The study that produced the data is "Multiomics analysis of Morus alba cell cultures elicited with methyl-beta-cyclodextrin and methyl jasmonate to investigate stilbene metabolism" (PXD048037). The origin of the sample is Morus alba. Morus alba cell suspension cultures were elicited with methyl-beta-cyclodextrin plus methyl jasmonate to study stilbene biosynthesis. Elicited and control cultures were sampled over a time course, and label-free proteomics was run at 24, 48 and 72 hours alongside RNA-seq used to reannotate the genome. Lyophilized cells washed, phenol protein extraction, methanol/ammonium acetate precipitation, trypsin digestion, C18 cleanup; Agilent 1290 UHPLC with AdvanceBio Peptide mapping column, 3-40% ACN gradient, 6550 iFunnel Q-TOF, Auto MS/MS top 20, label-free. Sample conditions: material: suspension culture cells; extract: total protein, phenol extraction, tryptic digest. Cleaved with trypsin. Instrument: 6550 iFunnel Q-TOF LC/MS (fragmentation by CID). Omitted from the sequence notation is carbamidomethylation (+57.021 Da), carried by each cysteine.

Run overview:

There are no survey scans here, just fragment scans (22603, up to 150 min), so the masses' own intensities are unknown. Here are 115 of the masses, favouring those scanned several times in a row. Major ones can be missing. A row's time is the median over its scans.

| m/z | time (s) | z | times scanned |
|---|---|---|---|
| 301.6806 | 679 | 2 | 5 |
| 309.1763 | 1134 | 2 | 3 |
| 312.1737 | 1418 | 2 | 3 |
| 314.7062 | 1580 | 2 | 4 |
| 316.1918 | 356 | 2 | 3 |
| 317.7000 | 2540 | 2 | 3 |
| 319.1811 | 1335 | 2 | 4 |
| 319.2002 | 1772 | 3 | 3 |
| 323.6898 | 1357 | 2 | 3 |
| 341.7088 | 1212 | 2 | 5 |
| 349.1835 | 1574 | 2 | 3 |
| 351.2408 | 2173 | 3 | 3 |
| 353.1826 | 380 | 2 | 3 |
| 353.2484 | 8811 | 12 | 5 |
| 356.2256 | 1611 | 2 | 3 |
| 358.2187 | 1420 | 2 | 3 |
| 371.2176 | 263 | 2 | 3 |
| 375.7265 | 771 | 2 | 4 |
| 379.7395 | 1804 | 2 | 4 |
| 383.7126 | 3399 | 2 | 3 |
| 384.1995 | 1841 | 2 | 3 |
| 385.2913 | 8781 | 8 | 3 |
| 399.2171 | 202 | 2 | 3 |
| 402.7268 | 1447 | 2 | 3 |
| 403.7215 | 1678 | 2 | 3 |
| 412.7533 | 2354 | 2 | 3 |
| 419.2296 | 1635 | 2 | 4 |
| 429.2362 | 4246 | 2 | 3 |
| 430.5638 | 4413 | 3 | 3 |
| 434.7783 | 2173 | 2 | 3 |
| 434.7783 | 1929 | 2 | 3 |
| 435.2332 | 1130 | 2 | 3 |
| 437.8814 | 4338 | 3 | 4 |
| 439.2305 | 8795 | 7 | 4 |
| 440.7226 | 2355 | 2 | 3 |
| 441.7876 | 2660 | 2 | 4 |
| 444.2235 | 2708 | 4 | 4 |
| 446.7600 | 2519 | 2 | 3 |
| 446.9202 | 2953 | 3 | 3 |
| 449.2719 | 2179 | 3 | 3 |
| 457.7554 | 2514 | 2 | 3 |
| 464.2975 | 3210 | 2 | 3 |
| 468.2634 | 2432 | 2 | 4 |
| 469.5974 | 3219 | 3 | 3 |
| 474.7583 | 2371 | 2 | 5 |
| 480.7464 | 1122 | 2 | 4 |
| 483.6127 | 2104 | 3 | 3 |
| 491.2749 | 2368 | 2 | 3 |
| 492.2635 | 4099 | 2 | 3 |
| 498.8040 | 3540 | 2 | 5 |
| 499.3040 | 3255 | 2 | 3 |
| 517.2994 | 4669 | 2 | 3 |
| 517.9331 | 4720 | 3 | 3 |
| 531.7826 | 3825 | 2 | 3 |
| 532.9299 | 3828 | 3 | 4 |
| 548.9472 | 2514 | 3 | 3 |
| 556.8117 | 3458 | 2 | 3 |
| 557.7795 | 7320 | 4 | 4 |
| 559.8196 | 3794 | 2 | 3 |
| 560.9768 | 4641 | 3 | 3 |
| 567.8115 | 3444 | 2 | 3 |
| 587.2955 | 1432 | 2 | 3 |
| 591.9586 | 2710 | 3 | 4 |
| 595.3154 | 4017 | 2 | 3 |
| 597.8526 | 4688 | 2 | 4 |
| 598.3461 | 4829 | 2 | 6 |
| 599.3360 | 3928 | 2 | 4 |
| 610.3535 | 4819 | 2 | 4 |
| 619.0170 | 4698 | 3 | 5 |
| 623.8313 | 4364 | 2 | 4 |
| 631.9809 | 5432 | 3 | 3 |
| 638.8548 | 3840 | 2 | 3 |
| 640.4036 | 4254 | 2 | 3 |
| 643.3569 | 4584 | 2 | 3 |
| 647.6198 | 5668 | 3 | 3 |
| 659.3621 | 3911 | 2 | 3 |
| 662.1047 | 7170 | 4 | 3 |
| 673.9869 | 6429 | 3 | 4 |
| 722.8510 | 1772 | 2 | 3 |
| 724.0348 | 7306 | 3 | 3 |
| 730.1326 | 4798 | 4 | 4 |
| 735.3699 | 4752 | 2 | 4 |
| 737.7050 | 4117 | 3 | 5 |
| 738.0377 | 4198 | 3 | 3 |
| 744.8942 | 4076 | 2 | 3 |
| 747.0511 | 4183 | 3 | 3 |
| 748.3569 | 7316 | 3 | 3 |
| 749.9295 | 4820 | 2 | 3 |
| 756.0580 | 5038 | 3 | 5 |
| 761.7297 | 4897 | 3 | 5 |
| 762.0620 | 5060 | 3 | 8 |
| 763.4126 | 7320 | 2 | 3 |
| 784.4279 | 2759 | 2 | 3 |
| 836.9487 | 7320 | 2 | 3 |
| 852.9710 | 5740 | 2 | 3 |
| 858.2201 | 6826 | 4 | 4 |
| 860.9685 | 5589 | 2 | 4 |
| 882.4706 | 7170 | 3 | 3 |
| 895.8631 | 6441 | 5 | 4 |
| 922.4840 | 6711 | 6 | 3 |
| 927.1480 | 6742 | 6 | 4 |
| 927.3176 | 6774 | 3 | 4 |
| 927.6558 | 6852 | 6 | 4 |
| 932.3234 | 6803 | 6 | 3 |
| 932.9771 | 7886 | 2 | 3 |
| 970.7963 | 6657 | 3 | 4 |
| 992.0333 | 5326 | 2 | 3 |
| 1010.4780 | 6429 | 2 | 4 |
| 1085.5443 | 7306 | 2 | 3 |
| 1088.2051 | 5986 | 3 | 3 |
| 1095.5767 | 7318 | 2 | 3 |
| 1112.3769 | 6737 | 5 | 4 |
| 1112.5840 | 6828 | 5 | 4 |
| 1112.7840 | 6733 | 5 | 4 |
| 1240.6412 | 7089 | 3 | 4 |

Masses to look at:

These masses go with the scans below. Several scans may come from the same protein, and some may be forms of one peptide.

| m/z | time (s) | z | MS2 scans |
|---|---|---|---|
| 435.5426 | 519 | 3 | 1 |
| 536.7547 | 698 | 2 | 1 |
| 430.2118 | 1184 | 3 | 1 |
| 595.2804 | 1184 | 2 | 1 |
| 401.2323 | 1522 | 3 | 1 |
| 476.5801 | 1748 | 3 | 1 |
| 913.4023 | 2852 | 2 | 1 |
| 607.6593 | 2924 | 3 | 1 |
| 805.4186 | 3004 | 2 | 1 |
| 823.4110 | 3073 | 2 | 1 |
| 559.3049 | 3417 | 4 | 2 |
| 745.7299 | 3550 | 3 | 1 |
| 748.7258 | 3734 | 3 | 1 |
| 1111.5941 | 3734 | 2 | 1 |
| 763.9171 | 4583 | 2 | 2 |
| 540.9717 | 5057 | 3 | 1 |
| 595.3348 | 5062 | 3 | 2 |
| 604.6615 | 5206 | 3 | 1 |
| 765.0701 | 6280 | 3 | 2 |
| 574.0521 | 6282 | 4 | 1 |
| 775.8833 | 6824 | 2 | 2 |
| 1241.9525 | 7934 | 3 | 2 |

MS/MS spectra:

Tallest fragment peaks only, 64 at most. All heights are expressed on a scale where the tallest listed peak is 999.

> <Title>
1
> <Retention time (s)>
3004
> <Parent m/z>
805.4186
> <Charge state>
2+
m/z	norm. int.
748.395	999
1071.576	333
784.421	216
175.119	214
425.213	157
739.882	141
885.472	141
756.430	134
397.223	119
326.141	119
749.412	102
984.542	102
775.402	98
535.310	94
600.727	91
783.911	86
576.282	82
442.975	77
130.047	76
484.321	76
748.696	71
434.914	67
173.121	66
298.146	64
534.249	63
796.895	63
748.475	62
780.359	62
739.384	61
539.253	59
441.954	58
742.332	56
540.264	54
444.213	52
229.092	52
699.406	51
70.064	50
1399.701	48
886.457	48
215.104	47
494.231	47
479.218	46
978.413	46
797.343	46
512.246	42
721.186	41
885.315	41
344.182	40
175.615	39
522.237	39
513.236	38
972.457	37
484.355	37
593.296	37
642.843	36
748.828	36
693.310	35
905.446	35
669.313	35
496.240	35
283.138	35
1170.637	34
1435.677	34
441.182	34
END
Assigned peaks:
mz,ion
175.12,y1
484.32,y4
699.41,y6
756.43,y7
885.47,y8
984.54,y9
1071.58,y10
1170.64,y11
642.84,y12++
748.40,y14++
326.14,b3
539.25,b5
739.38,y14-H2O++
739.88,y14-NH3++
298.15,a3
796.90,parent-NH3++
229.09,internal-NN
425.21,internal-PNNV
512.25,internal-PNNVS
70.06,imm. P
Matches: {"(carb)-APNNVSVEGSQPVIR": "strong, 90%"}

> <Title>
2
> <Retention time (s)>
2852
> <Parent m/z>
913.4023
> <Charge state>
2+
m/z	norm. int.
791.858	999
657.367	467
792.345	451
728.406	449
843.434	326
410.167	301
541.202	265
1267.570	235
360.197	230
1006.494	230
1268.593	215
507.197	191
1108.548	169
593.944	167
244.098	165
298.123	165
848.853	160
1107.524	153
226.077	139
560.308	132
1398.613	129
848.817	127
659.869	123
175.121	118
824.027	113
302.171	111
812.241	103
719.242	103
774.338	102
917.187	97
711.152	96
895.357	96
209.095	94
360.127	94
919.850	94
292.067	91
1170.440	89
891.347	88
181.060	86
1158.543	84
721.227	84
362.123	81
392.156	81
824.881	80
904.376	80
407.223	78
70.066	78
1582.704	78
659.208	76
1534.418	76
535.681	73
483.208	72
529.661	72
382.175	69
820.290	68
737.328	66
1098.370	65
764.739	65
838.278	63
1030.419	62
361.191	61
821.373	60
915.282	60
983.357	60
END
Assigned peaks:
mz,ion
175.12,y1
360.20,y3
560.31,y5
657.37,y6
728.41,y7
843.43,y8
1006.49,y9
1107.52,y10
1267.57,y11
1398.61,y12
1582.70,y14
791.86,y14++
719.24,b6
820.29,b7
983.36,b8
1098.37,b9
410.17,b4-H2O
541.20,b5-H2O
904.38,parent-H2O++
70.07,imm. P
Matches: {"ENPSMCTYDAPSLNAR": "very strong, 99%"}

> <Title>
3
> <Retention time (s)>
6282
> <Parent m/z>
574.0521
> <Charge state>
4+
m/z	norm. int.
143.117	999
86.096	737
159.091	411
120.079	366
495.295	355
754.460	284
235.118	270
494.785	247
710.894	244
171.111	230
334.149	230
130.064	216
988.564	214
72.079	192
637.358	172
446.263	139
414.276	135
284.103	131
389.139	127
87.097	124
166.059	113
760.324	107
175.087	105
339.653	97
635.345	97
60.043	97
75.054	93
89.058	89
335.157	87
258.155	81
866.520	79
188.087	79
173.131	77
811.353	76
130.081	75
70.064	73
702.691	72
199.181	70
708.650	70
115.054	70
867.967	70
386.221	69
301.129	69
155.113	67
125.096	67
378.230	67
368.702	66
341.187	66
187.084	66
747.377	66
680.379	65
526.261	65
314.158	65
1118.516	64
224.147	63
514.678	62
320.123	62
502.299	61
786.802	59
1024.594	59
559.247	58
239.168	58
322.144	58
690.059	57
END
Assigned peaks:
mz,ion
754.46,y8
446.26,y9++
988.56,y10
494.79,y10++
637.36,y12++
710.89,y13++
867.97,y16++
171.11,b2
559.25,b5
760.32,b7
143.12,a2
235.12,internal-PH
301.13,internal-WN
60.04,imm. S
70.06,imm. P
72.08,imm. V
86.10,imm. L/I
120.08,imm. F
159.09,imm. W
Matches: {"GISDWNSLFWVPHPGGAAILR": "strong, 90%"}

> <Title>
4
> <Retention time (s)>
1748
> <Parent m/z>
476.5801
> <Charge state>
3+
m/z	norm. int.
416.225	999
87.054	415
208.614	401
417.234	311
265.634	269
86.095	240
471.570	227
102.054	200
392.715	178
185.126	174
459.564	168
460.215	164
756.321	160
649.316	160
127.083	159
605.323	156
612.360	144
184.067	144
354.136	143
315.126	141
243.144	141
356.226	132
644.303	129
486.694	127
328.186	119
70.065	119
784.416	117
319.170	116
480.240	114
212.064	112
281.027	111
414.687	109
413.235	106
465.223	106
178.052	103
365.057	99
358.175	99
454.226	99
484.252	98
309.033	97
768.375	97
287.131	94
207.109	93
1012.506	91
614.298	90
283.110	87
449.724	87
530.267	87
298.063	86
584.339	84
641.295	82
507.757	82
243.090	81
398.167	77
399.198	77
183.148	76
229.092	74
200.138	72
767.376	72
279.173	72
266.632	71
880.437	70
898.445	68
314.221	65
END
Assigned peaks:
mz,ion
319.17,y3
416.23,y4
208.61,y4++
530.27,y5
265.63,y5++
644.30,y6
185.13,b2
356.23,b3
584.34,b5
328.19,b6++
784.42,b7
392.72,b7++
898.45,b8
449.72,b8++
1012.51,b9
399.20,y4-NH3
756.32,y7-NH3
649.32,y12-NH3++
454.23,b4-NH3
767.38,b7-NH3
880.44,b8-H2O
229.09,internal-NN
243.14,internal-AK(carb)
287.13,internal-K(carb)D
315.13,internal-AEN
70.07,imm. P
86.10,imm. L/I
87.05,imm. N
102.05,imm. E
Matches: {"IAK(carb)DLAENNPGSR": "moderate, 80%"}

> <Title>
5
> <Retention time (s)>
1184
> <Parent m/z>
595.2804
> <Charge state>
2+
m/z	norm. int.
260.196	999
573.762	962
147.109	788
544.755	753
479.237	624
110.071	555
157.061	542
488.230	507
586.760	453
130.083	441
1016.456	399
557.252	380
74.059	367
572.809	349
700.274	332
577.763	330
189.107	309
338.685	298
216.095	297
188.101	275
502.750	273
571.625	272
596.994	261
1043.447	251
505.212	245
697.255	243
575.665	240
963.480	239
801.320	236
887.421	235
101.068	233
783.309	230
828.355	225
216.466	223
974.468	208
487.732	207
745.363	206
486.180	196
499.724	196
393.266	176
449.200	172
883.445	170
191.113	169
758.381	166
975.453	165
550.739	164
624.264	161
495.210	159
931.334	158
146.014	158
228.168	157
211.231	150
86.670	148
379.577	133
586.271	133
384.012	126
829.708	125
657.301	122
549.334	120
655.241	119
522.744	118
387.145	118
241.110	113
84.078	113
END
Assigned peaks:
mz,ion
260.20,y2
758.38,y6
887.42,y7
974.47,y8
487.73,y8++
544.76,y9++
216.10,b2
700.27,b6
801.32,b7
1043.45,b9
783.31,b7-H2O
74.06,a1
188.10,a2
586.27,parent-H2O++
586.76,parent-NH3++
110.07,imm. H
Matches: {"TNSEHMTELK": "very strong, 99%"}

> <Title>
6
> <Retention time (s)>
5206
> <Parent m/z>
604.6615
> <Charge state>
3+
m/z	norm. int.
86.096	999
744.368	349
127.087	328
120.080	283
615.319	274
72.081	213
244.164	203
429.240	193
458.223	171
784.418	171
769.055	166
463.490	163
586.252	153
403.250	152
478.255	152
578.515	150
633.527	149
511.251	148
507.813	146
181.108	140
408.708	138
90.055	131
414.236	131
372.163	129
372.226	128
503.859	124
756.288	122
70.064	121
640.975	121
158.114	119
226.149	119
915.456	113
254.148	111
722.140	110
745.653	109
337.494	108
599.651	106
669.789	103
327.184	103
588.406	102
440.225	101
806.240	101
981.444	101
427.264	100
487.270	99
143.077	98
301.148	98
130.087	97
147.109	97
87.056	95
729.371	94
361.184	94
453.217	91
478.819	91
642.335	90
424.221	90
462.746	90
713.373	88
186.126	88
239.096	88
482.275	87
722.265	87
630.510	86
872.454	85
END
Assigned peaks:
mz,ion
147.11,y1
244.16,y2
372.23,y3
429.24,y4
615.32,y5
744.37,y6
915.46,y7
458.22,b5
642.34,b7
713.37,b8
784.42,b9
130.09,y1-NH3
511.25,b6-H2O
372.16,internal-WGQ
427.26,internal-AAIK(carb)
70.06,imm. P
86.10,imm. L/I
Matches: {"LGESAAIAAIK(carb)EWGQPK": "weak, 45%", "LGESAAIAALK(carb)EWGQPK": "weak, 45%"}
I/L variants: identical fragment masses.

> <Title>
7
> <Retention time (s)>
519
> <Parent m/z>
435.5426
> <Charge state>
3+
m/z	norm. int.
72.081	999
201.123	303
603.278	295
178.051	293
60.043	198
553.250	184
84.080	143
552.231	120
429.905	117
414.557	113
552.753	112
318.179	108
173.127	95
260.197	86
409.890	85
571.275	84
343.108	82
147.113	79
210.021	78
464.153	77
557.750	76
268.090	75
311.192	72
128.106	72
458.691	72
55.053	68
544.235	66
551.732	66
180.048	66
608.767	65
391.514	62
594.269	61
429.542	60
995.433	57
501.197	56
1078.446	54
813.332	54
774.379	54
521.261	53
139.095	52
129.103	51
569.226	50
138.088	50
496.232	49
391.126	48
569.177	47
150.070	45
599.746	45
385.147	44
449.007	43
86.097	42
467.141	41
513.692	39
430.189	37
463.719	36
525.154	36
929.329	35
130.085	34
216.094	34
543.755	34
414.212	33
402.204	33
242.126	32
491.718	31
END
Assigned peaks:
mz,ion
147.11,y1
260.20,y2
774.38,y6
552.75,y9++
603.28,y10++
201.12,b2
402.20,b4
458.69,b8++
129.10,y1-H2O
130.09,y1-NH3
543.76,y9-H2O++
544.24,y9-NH3++
571.28,y10-CH4SO++
594.27,y10-H2O++
173.13,a2
414.21,parent-CH4SO+++
429.54,parent-H2O+++
60.04,imm. S
72.08,imm. V
84.08,imm. K-NH3
86.10,imm. L/I
Matches: {"VTNSEHM(ox)TELK": "very strong, 98%"}

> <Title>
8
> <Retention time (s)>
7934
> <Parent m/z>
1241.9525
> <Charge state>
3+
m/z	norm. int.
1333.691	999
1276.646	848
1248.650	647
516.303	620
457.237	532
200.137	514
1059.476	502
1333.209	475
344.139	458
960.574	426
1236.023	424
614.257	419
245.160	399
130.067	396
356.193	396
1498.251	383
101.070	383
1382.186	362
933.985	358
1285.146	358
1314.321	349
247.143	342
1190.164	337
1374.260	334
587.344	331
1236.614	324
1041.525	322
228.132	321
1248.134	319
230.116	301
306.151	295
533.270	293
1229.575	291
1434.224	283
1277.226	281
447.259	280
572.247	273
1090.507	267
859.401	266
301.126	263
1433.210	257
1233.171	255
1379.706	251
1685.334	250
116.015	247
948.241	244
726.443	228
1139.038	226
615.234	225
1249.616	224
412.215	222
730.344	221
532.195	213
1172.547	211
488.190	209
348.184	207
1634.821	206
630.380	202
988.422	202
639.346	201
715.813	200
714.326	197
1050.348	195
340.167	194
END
Assigned peaks:
mz,ion
726.44,y8
960.57,y10
516.30,y11++
1248.13,y23++
1276.65,y24++
1433.21,y27++
228.13,b2
356.19,b3
457.24,b4
730.34,b6
859.40,b7
988.42,b8
1059.48,b9
1172.55,b10
1229.58,b11
200.14,a2
101.07,imm. Q
Matches: {"NIQTCLEEALGPFGISDWNS(fo)VFWAPHPGGAAIIK": "very weak, 20%", "NIQTCLEEALGPFGIS(fo)DWNSVFWAPHPGGAAIIK": "very weak, 15%"}
The doubt is over which residue is modified.

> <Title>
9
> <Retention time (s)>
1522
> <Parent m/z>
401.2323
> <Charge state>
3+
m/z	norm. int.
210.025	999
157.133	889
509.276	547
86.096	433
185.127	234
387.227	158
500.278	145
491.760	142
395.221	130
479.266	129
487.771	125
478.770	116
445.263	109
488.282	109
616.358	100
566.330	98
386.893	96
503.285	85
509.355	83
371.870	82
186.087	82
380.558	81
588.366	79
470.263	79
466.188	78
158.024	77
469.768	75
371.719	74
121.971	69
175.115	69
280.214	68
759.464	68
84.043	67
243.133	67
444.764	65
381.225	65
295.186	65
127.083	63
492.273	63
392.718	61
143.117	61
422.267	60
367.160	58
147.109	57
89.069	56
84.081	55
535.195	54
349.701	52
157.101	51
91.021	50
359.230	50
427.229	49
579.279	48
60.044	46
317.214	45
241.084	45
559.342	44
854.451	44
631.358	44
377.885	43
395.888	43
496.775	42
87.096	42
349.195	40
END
Assigned peaks:
mz,ion
147.11,y1
588.37,y5
759.46,y6
509.28,y8++
185.13,b2
371.72,y6-NH3++
500.28,y8-H2O++
157.13,a2
395.22,parent-H2O+++
84.04,imm. E-H2O
84.08,imm. K-NH3
86.10,imm. L/I
Matches: {"AIEEK(carb)AELKK": "very weak, 15%", "AIEEKAELK(carb)K": "very weak, 5%", "AIEEKAELKK(carb)": "very weak, 5%"}
The doubt is over which residue is modified.

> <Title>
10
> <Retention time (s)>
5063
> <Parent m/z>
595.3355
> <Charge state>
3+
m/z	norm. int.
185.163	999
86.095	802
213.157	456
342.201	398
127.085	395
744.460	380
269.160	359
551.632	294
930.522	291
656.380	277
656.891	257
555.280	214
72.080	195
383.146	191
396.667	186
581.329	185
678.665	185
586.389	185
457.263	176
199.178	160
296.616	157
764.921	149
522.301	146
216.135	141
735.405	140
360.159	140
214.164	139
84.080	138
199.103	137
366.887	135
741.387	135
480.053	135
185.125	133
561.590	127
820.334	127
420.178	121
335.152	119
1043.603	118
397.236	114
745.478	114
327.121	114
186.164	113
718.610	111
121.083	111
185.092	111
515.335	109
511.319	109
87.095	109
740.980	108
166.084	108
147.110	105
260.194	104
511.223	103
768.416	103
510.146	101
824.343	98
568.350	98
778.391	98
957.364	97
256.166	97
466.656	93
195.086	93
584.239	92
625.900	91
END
Assigned peaks:
mz,ion
147.11,y1
260.19,y2
586.39,y6
744.46,y8
930.52,y10
1043.60,y11
522.30,y11++
656.38,y13++
213.16,b2
342.20,b3
741.39,b6
555.28,b10-H2O++
185.16,a2
185.13,internal-AI
269.16,internal-PK(carb)
72.08,imm. V
84.08,imm. K-NH3
86.10,imm. L/I
Matches: {"LVEMPK(carb)LGESAAIAAIK": "weak, 45%", "IVEMPK(carb)LGESAAIAALK": "weak, 45%"}
I/L variants: identical fragment masses.

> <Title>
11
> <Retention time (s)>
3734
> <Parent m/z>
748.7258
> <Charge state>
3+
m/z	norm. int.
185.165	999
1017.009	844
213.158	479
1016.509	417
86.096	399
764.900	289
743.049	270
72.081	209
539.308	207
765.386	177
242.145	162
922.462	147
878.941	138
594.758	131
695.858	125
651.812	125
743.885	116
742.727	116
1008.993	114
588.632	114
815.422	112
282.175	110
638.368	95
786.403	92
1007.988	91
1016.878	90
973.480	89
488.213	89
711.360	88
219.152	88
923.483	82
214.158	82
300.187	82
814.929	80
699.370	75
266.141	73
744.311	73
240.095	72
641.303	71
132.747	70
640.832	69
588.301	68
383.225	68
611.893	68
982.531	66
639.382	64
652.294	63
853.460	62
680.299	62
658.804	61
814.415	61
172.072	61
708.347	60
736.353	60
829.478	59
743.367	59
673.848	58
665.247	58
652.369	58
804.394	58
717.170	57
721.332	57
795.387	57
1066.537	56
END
Assigned peaks:
mz,ion
539.31,y5
638.37,y6
853.46,y8
651.81,y12++
708.35,y13++
764.90,y14++
814.42,y15++
878.94,y16++
922.46,y17++
1016.51,y19++
213.16,b2
300.19,b3
829.48,b8
594.76,y11-NH3++
1007.99,y19-NH3++
282.18,b3-H2O
383.23,b4-H2O
185.17,a2
742.73,parent-H2O+++
743.05,parent-NH3+++
665.25,internal-PNSE(na)NT
72.08,imm. V
86.10,imm. L/I
1017.01,y19++ isotope
Matches: {"LVSTSEVILPNSENTVGGHLR and a sodium ion in place of a proton (+21.982 Da), position not fixed by the fragments": "strong, 90%"}

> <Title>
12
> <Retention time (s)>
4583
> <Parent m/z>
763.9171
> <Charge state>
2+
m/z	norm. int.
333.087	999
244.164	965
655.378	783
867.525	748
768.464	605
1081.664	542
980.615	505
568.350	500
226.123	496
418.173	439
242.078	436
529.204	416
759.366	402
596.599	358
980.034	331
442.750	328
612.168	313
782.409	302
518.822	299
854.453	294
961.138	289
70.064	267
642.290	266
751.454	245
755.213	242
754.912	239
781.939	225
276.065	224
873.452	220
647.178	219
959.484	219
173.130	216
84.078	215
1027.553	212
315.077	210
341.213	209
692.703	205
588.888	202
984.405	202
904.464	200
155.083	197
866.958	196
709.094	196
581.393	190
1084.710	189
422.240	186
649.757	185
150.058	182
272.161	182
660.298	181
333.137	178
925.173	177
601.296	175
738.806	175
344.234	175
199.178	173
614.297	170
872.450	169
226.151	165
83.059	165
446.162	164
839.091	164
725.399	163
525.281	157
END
Assigned peaks:
mz,ion
244.16,y2
568.35,y5
655.38,y6
768.46,y7
867.53,y8
980.62,y9
1081.66,y10
276.07,b2
333.09,b3
446.16,b4
660.30,b6
759.37,b7
872.45,b8
959.48,b9
315.08,b3-H2O
529.20,b5-H2O
642.29,b6-H2O
854.45,b8-H2O
418.17,a4
754.91,parent-H2O++
272.16,internal-GLT
422.24,internal-PQVP
70.06,imm. P
Matches: {"DCGLTIVLSPQVPK": "very strong, 99%"}

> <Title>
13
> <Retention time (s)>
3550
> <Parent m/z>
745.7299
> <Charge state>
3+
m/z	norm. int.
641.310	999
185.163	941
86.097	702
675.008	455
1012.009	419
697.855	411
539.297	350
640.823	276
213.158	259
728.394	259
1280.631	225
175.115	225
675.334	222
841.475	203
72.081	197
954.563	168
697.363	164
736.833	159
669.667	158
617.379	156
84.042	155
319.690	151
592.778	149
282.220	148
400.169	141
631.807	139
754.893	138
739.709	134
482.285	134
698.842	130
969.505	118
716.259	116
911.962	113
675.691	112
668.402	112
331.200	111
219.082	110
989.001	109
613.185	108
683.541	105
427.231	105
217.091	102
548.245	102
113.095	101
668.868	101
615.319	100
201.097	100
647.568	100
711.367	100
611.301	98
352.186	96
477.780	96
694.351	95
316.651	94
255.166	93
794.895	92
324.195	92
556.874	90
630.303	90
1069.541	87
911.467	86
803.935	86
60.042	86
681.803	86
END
Assigned peaks:
mz,ion
482.29,y4
539.30,y5
319.69,y6++
427.23,y8++
1069.54,y10
592.78,y11++
641.31,y12++
697.86,y13++
803.94,y15++
911.47,y17++
1012.01,y19++
675.01,y19+++
213.16,b2
728.39,b7
841.48,b8
954.56,b9
711.37,b7-NH3
185.16,a2
72.08,imm. V
86.10,imm. L/I
911.96,y17++ isotope
Matches: {"LVSNSQVILPN(deam)SENTVGGHLR": "strong, 90%"}

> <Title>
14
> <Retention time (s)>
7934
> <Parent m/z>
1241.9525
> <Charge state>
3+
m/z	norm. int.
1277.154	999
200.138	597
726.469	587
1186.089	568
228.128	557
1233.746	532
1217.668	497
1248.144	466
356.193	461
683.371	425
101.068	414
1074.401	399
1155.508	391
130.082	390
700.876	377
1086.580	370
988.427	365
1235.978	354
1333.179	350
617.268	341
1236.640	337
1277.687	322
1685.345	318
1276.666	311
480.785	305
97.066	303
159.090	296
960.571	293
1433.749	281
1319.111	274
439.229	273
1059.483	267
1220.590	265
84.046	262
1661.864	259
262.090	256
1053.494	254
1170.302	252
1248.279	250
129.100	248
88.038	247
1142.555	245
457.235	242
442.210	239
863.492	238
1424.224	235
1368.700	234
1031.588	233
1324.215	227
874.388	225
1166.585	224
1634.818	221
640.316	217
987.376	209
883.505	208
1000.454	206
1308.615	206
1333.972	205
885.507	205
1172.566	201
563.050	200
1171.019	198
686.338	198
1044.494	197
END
Assigned peaks:
mz,ion
960.57,y10
480.79,y10++
1031.59,y11
1217.67,y12
1248.14,y23++
1333.18,y25++
1368.70,y26++
356.19,b3
457.24,b4
617.27,b5
988.43,b8
1059.48,b9
1172.57,b10
1424.22,y27-H2O++
439.23,b4-H2O
1308.62,b12-H2O
200.14,a2
84.05,imm. E-H2O
88.04,imm. D
159.09,imm. W
Matches: {"NIQTCLEEALGPFGISDWNS(fo)VFWAPHPGGAAIIK": "very weak, 20%", "NIQTCLEEALGPFGIS(fo)DWNSVFWAPHPGGAAIIK": "very weak, 15%"}
The doubt is over which residue is modified.

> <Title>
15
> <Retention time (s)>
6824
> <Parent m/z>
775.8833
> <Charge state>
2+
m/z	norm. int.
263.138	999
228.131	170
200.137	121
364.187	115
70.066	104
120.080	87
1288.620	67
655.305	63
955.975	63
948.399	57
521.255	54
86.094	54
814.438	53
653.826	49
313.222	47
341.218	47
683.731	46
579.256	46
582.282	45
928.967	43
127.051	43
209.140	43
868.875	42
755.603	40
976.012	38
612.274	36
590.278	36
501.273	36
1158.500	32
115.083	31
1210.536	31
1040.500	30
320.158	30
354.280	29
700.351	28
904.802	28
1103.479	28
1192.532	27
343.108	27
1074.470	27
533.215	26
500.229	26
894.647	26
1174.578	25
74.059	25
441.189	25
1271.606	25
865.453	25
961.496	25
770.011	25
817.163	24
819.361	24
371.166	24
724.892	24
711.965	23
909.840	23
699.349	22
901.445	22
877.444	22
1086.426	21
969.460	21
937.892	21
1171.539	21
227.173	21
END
Assigned peaks:
mz,ion
263.14,y2
364.19,y3
582.28,y5
1210.54,y10
228.13,b2
341.22,b3
969.46,b8
1040.50,b9
1288.62,b11
1192.53,y10-H2O
1271.61,b11-NH3
200.14,a2
313.22,a3
227.17,internal-IL
320.16,internal-AFT
70.07,imm. P
74.06,imm. T
86.09,imm. L/I
120.08,imm. F
Matches: {"NILPCLEEAFTPF": "very strong, 99%"}

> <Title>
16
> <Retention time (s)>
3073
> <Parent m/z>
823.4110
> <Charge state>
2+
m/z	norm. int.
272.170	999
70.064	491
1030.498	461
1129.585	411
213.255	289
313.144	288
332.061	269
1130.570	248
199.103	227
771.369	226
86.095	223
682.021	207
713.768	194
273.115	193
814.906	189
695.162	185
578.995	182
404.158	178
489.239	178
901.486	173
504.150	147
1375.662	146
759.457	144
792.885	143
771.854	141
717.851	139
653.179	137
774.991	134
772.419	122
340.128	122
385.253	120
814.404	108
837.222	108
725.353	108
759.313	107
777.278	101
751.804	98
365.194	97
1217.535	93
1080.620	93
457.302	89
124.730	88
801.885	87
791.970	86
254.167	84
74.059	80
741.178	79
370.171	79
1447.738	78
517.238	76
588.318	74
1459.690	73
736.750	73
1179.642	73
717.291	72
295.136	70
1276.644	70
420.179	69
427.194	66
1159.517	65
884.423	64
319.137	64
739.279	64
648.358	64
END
Assigned peaks:
mz,ion
272.17,y2
385.25,y3
772.42,y7
901.49,y8
1030.50,y9
1129.59,y10
1276.64,y11
1447.74,y13
199.10,b2
313.14,b3
370.17,b4
517.24,b5
295.14,b3-H2O
489.24,a5
814.40,parent-H2O++
814.91,parent-NH3++
273.12,internal-TNG
319.14,internal-NGF
70.06,imm. P
74.06,imm. T
86.10,imm. L/I
Matches: {"PTNGFVEESQTAIPR": "very strong, 99%"}

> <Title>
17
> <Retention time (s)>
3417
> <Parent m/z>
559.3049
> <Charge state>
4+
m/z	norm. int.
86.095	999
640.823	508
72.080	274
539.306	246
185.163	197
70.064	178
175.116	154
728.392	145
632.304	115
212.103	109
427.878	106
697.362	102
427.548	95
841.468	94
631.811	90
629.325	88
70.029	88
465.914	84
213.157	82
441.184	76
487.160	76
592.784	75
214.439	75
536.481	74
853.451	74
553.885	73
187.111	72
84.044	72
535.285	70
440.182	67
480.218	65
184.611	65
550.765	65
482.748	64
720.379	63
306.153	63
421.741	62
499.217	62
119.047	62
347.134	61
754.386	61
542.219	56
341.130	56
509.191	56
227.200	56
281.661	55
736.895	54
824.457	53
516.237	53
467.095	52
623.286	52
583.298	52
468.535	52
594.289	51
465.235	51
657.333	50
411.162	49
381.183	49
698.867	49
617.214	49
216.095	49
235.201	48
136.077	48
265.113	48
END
Compared with scan 13, this peptide measures about 0.98 Da lighter. The peaks in common include scan 13's b2, b7, b8 and y5. Shifted by that mass, divided by the ion's charge: scan 13's y12++ to 640.82, y13++ to 697.36.
Assigned peaks:
mz,ion
175.12,y1
539.31,y5
853.45,y8
640.82,y12++
427.55,y12+++
697.36,y13++
465.24,y13+++
213.16,b2
629.33,b6
728.39,b7
841.47,b8
482.75,y9-H2O++
583.30,y11-H2O++
631.81,y12-H2O++
632.30,y12-NH3++
824.46,b8-NH3
185.16,a2
212.10,internal-PN
216.10,internal-SQ
542.22,internal-PNSEN
70.06,imm. P
72.08,imm. V
84.04,imm. E-H2O
86.10,imm. L/I
427.88,y12+++ isotope
Matches: {"LVSNSQVILPNSENTVGGHLR": "strong, 90%"}

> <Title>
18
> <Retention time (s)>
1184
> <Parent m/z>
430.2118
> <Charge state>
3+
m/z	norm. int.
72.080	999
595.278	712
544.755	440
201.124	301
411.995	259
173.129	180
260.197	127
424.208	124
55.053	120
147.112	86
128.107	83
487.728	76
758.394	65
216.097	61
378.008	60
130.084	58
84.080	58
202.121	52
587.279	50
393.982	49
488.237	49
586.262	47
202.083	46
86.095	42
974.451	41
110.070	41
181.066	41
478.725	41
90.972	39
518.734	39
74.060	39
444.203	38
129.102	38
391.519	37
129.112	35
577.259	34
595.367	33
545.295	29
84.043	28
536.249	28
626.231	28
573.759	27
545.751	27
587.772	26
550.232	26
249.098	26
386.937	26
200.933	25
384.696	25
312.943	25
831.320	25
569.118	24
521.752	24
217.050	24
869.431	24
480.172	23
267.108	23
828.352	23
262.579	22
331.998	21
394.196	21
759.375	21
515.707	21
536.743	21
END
Against scan 7, this peptide measures about 15.99 Da lighter. Recurring here: scan 7's b2, y1 and y2. Moved by the same mass, divided by the ion's charge: that scan's y6 to 758.39, y9++ to 544.76, y10++ to 595.28.
Assigned peaks:
mz,ion
147.11,y1
74.06,y1++
260.20,y2
758.39,y6
974.45,y8
487.73,y8++
544.76,y9++
595.28,y10++
201.12,b2
129.10,y1-H2O
130.08,y1-NH3
869.43,y7-H2O
478.73,y8-H2O++
536.25,y9-NH3++
173.13,a2
424.21,parent-H2O+++
202.08,internal-NS
216.10,internal-TN
249.10,internal-EH-H2O
267.11,internal-EH
72.08,imm. V
84.04,imm. E-H2O
84.08,imm. K-NH3
86.10,imm. L/I
110.07,imm. H
Matches: {"VTNSEHMTELK": "very strong, 99%"}

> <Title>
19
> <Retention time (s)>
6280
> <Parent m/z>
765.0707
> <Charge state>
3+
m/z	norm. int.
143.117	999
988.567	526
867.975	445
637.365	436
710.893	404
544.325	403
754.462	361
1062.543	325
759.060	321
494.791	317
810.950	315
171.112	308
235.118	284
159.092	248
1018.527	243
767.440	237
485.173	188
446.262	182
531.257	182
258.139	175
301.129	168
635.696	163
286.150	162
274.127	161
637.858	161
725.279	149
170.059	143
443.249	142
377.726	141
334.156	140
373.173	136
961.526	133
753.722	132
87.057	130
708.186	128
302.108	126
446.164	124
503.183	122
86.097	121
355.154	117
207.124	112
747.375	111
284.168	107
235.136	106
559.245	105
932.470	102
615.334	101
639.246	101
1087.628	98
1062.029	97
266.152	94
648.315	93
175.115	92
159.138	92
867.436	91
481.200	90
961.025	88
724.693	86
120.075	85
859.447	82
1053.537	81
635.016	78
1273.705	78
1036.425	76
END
The same neutral mass as scan 3, at another charge and at about the same time. Shared peaks include that scan's b5, y8, y9++, y10, y10++, y12++, y13++ and y16++.
Assigned peaks:
mz,ion
175.12,y1
754.46,y8
377.73,y8++
446.26,y9++
988.57,y10
494.79,y10++
1087.63,y11
544.33,y11++
1273.71,y12
637.37,y12++
710.89,y13++
767.44,y14++
810.95,y15++
867.98,y16++
961.03,y17++
1018.53,y18++
1062.03,y19++
171.11,b2
373.17,b4
559.25,b5
859.45,y16-NH3++
1053.54,y19-NH3++
143.12,a2
531.26,a5
759.06,parent-H2O+++
207.12,internal-PH-CO
235.12,internal-PH
301.13,internal-WN
334.16,internal-FW
86.10,imm. L/I
87.06,imm. N
159.09,imm. W
961.53,y17++ isotope
Matches: {"GISDWNSLFWVPHPGGAAILR": "very strong, 99%"}

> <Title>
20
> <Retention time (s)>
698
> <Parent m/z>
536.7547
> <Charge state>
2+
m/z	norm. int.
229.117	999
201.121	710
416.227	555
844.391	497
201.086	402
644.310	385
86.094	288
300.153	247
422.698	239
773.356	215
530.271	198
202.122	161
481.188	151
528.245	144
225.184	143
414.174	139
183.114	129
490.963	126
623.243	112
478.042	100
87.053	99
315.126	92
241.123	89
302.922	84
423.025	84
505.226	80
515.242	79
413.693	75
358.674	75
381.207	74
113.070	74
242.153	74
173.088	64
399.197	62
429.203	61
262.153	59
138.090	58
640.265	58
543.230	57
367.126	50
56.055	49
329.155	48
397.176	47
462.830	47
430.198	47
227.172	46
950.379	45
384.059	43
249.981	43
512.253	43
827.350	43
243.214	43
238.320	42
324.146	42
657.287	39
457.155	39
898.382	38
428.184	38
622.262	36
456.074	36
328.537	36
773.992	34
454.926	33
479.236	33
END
Assigned peaks:
mz,ion
262.15,y2
416.23,y4
530.27,y5
644.31,y6
773.36,y7
844.39,y8
422.70,y8++
479.24,y9++
229.12,b2
300.15,b3
429.20,b4
657.29,b6
898.38,b9
399.20,y4-NH3
512.25,y5-H2O
827.35,y8-NH3
413.69,y8-H2O++
640.27,b6-NH3
201.12,a2
528.25,parent-NH3++
201.09,internal-AE
86.09,imm. L/I
Matches: {"DLAENNPGSR": "very strong, 99%"}

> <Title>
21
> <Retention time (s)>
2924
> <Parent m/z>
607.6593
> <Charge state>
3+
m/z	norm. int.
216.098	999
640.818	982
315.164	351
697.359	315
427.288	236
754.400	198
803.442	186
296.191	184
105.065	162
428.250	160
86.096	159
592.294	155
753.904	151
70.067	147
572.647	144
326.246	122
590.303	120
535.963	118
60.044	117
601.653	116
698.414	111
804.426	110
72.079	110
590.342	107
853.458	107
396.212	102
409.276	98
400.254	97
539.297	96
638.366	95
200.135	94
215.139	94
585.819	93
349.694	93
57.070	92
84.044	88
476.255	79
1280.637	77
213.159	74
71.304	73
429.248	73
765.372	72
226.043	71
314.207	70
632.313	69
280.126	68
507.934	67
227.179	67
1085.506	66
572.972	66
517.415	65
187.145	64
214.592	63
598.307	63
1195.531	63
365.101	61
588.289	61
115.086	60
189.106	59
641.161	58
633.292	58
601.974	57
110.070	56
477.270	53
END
Relative to scan 17, the neutral mass is about 413.23 Da lighter. Shared peaks include that scan's y5, y8, y12++ and y13++. Shifted by that mass: that scan's b7 to 315.16 (b3 here).
Assigned peaks:
mz,ion
539.30,y5
638.37,y6
853.46,y8
592.29,y11++
1280.64,y12
640.82,y12++
697.36,y13++
753.90,y14++
803.44,y15++
535.96,y15+++
216.10,b2
315.16,b3
428.25,b4
632.31,y12-NH3++
60.04,a1
400.25,a4
601.65,parent-H2O+++
601.97,parent-NH3+++
213.16,internal-VI
70.07,imm. P
72.08,imm. V
84.04,imm. E-H2O
86.10,imm. L/I
110.07,imm. H
754.40,y14++ isotope
Matches: {"SQVILPNSENTVGGHLR": "very strong, 99%"}

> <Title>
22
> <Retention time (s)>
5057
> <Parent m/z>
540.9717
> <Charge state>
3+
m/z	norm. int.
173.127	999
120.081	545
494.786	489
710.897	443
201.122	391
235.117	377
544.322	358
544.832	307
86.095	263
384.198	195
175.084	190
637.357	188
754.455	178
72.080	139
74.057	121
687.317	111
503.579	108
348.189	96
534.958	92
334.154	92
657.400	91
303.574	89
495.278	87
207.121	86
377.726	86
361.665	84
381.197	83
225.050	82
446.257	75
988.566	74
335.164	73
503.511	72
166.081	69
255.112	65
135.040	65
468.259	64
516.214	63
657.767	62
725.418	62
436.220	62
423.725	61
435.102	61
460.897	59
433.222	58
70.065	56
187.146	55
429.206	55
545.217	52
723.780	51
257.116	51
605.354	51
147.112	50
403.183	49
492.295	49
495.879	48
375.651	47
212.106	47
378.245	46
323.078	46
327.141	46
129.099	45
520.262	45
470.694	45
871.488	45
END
Compared with scan 3, this peptide measures about 672.29 Da lighter. Shared peaks include that scan's y8, y9++, y10, y10++, y12++ and y13++.
Assigned peaks:
mz,ion
657.40,y7
754.46,y8
377.73,y8++
446.26,y9++
988.57,y10
494.79,y10++
544.32,y11++
637.36,y12++
710.90,y13++
201.12,b2
348.19,b3
173.13,a2
534.96,parent-H2O+++
207.12,internal-PH-CO
235.12,internal-PH
334.15,internal-FW
433.22,internal-FWV
520.26,internal-WVPH
70.07,imm. P
72.08,imm. V
86.10,imm. L/I
120.08,imm. F
Matches: {"SLFWVPHPGGAAILR": "very strong, 99%"}

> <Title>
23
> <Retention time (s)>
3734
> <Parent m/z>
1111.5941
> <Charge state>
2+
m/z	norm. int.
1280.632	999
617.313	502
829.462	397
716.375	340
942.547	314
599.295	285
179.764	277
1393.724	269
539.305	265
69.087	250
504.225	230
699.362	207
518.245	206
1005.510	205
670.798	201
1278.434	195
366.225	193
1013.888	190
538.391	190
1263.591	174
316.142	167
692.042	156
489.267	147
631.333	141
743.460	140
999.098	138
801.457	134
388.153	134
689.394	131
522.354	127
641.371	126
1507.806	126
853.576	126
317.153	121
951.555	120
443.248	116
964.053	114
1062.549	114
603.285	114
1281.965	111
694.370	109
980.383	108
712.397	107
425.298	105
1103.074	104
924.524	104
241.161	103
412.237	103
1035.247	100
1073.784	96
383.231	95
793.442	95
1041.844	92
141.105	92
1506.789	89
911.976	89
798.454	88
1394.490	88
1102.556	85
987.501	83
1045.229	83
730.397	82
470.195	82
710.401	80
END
Compared with scan 11, the neutral mass is about 21.98 Da lighter. Shared peaks include that scan's b8 and y5. Shifted by that mass, divided by the ion's charge: scan 11's y19++ to 1005.51.
Assigned peaks:
mz,ion
539.31,y5
1280.63,y12
1393.72,y13
1506.79,y14
1005.51,y19++
617.31,b6
716.38,b7
829.46,b8
942.55,b9
1263.59,y12-NH3
383.23,b4-H2O
599.30,b6-H2O
924.52,b9-H2O
1103.07,parent-NH3++
Matches: {"LVSTSEVILPNSENTVGGHLR": "strong, 90%"}

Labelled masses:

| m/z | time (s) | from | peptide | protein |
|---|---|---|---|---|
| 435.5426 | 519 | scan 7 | VTNSEHM(ox)TELK | a variant or close relative of STS4 |
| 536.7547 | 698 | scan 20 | DLAENNPGSR | a variant or close relative of STS4 |
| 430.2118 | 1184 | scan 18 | VTNSEHMTELK | a variant or close relative of STS4 |
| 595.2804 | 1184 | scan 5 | TNSEHMTELK | a variant or close relative of STS4 |
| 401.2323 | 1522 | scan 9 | AIEEK(carb)AELKK (only a guess) | a variant or close relative of STS4, if the peptide is right |
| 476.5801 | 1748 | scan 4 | IAK(carb)DLAENNPGSR (uncertain) | a variant or close relative of STS4, if the peptide is right |
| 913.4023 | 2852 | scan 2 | ENPSMCTYDAPSLNAR | a variant or close relative of STS4 |
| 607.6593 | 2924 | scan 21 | SQVILPNSENTVGGHLR | a variant or close relative of STS4 |
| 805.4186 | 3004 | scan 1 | (carb)-APNNVSVEGSQPVIR | a variant or close relative of STS4 |
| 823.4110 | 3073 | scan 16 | PTNGFVEESQTAIPR | a variant or close relative of STS4 |
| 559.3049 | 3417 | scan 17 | LVSNSQVILPNSENTVGGHLR | a variant or close relative of STS4 |
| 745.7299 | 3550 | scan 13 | LVSNSQVILPN(deam)SENTVGGHLR | a variant or close relative of STS4 |
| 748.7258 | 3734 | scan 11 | LVSTSEVILPNSENTVGGHLR and a sodium ion in place of a proton (+21.982 Da), position not fixed by the fragments | a variant or close relative of STS4 |
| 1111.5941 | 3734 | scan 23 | LVSTSEVILPNSENTVGGHLR | a variant or close relative of STS4 |
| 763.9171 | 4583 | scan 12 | DCGLTIVLSPQVPK | a variant or close relative of STS4 |
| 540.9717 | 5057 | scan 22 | SLFWVPHPGGAAILR | a variant or close relative of STS4 |
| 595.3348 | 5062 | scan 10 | LVEMPK(carb)LGESAAIAAIK (I or L uncertain) | a variant or close relative of STS4 |
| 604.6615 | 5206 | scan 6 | LGESAAIAAIK(carb)EWGQPK (I or L uncertain) | a variant or close relative of STS4 |
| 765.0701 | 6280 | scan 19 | GISDWNSLFWVPHPGGAAILR | a variant or close relative of STS4 |
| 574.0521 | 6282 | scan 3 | GISDWNSLFWVPHPGGAAILR | a variant or close relative of STS4 |
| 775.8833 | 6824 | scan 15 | NILPCLEEAFTPF | a variant or close relative of STS4 |
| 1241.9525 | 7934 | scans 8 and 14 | NIQTCLEEALGPFGISDWNS(fo)VFWAPHPGGAAIIK (only a guess) | a variant or close relative of STS4, if the peptide is right |

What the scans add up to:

- Scans 1, 2, 3, 5, 6, 7, 10, 11, 12, 13, 15, 16, 17, 18, 19, 20, 21, 22 and 23: 15 peptides of Stilbene synthase 4 (STS4, A0A1B2LQU7, Morus notabilis) or of its close relatives. Scans 4, 8, 9 and 14 may belong here too.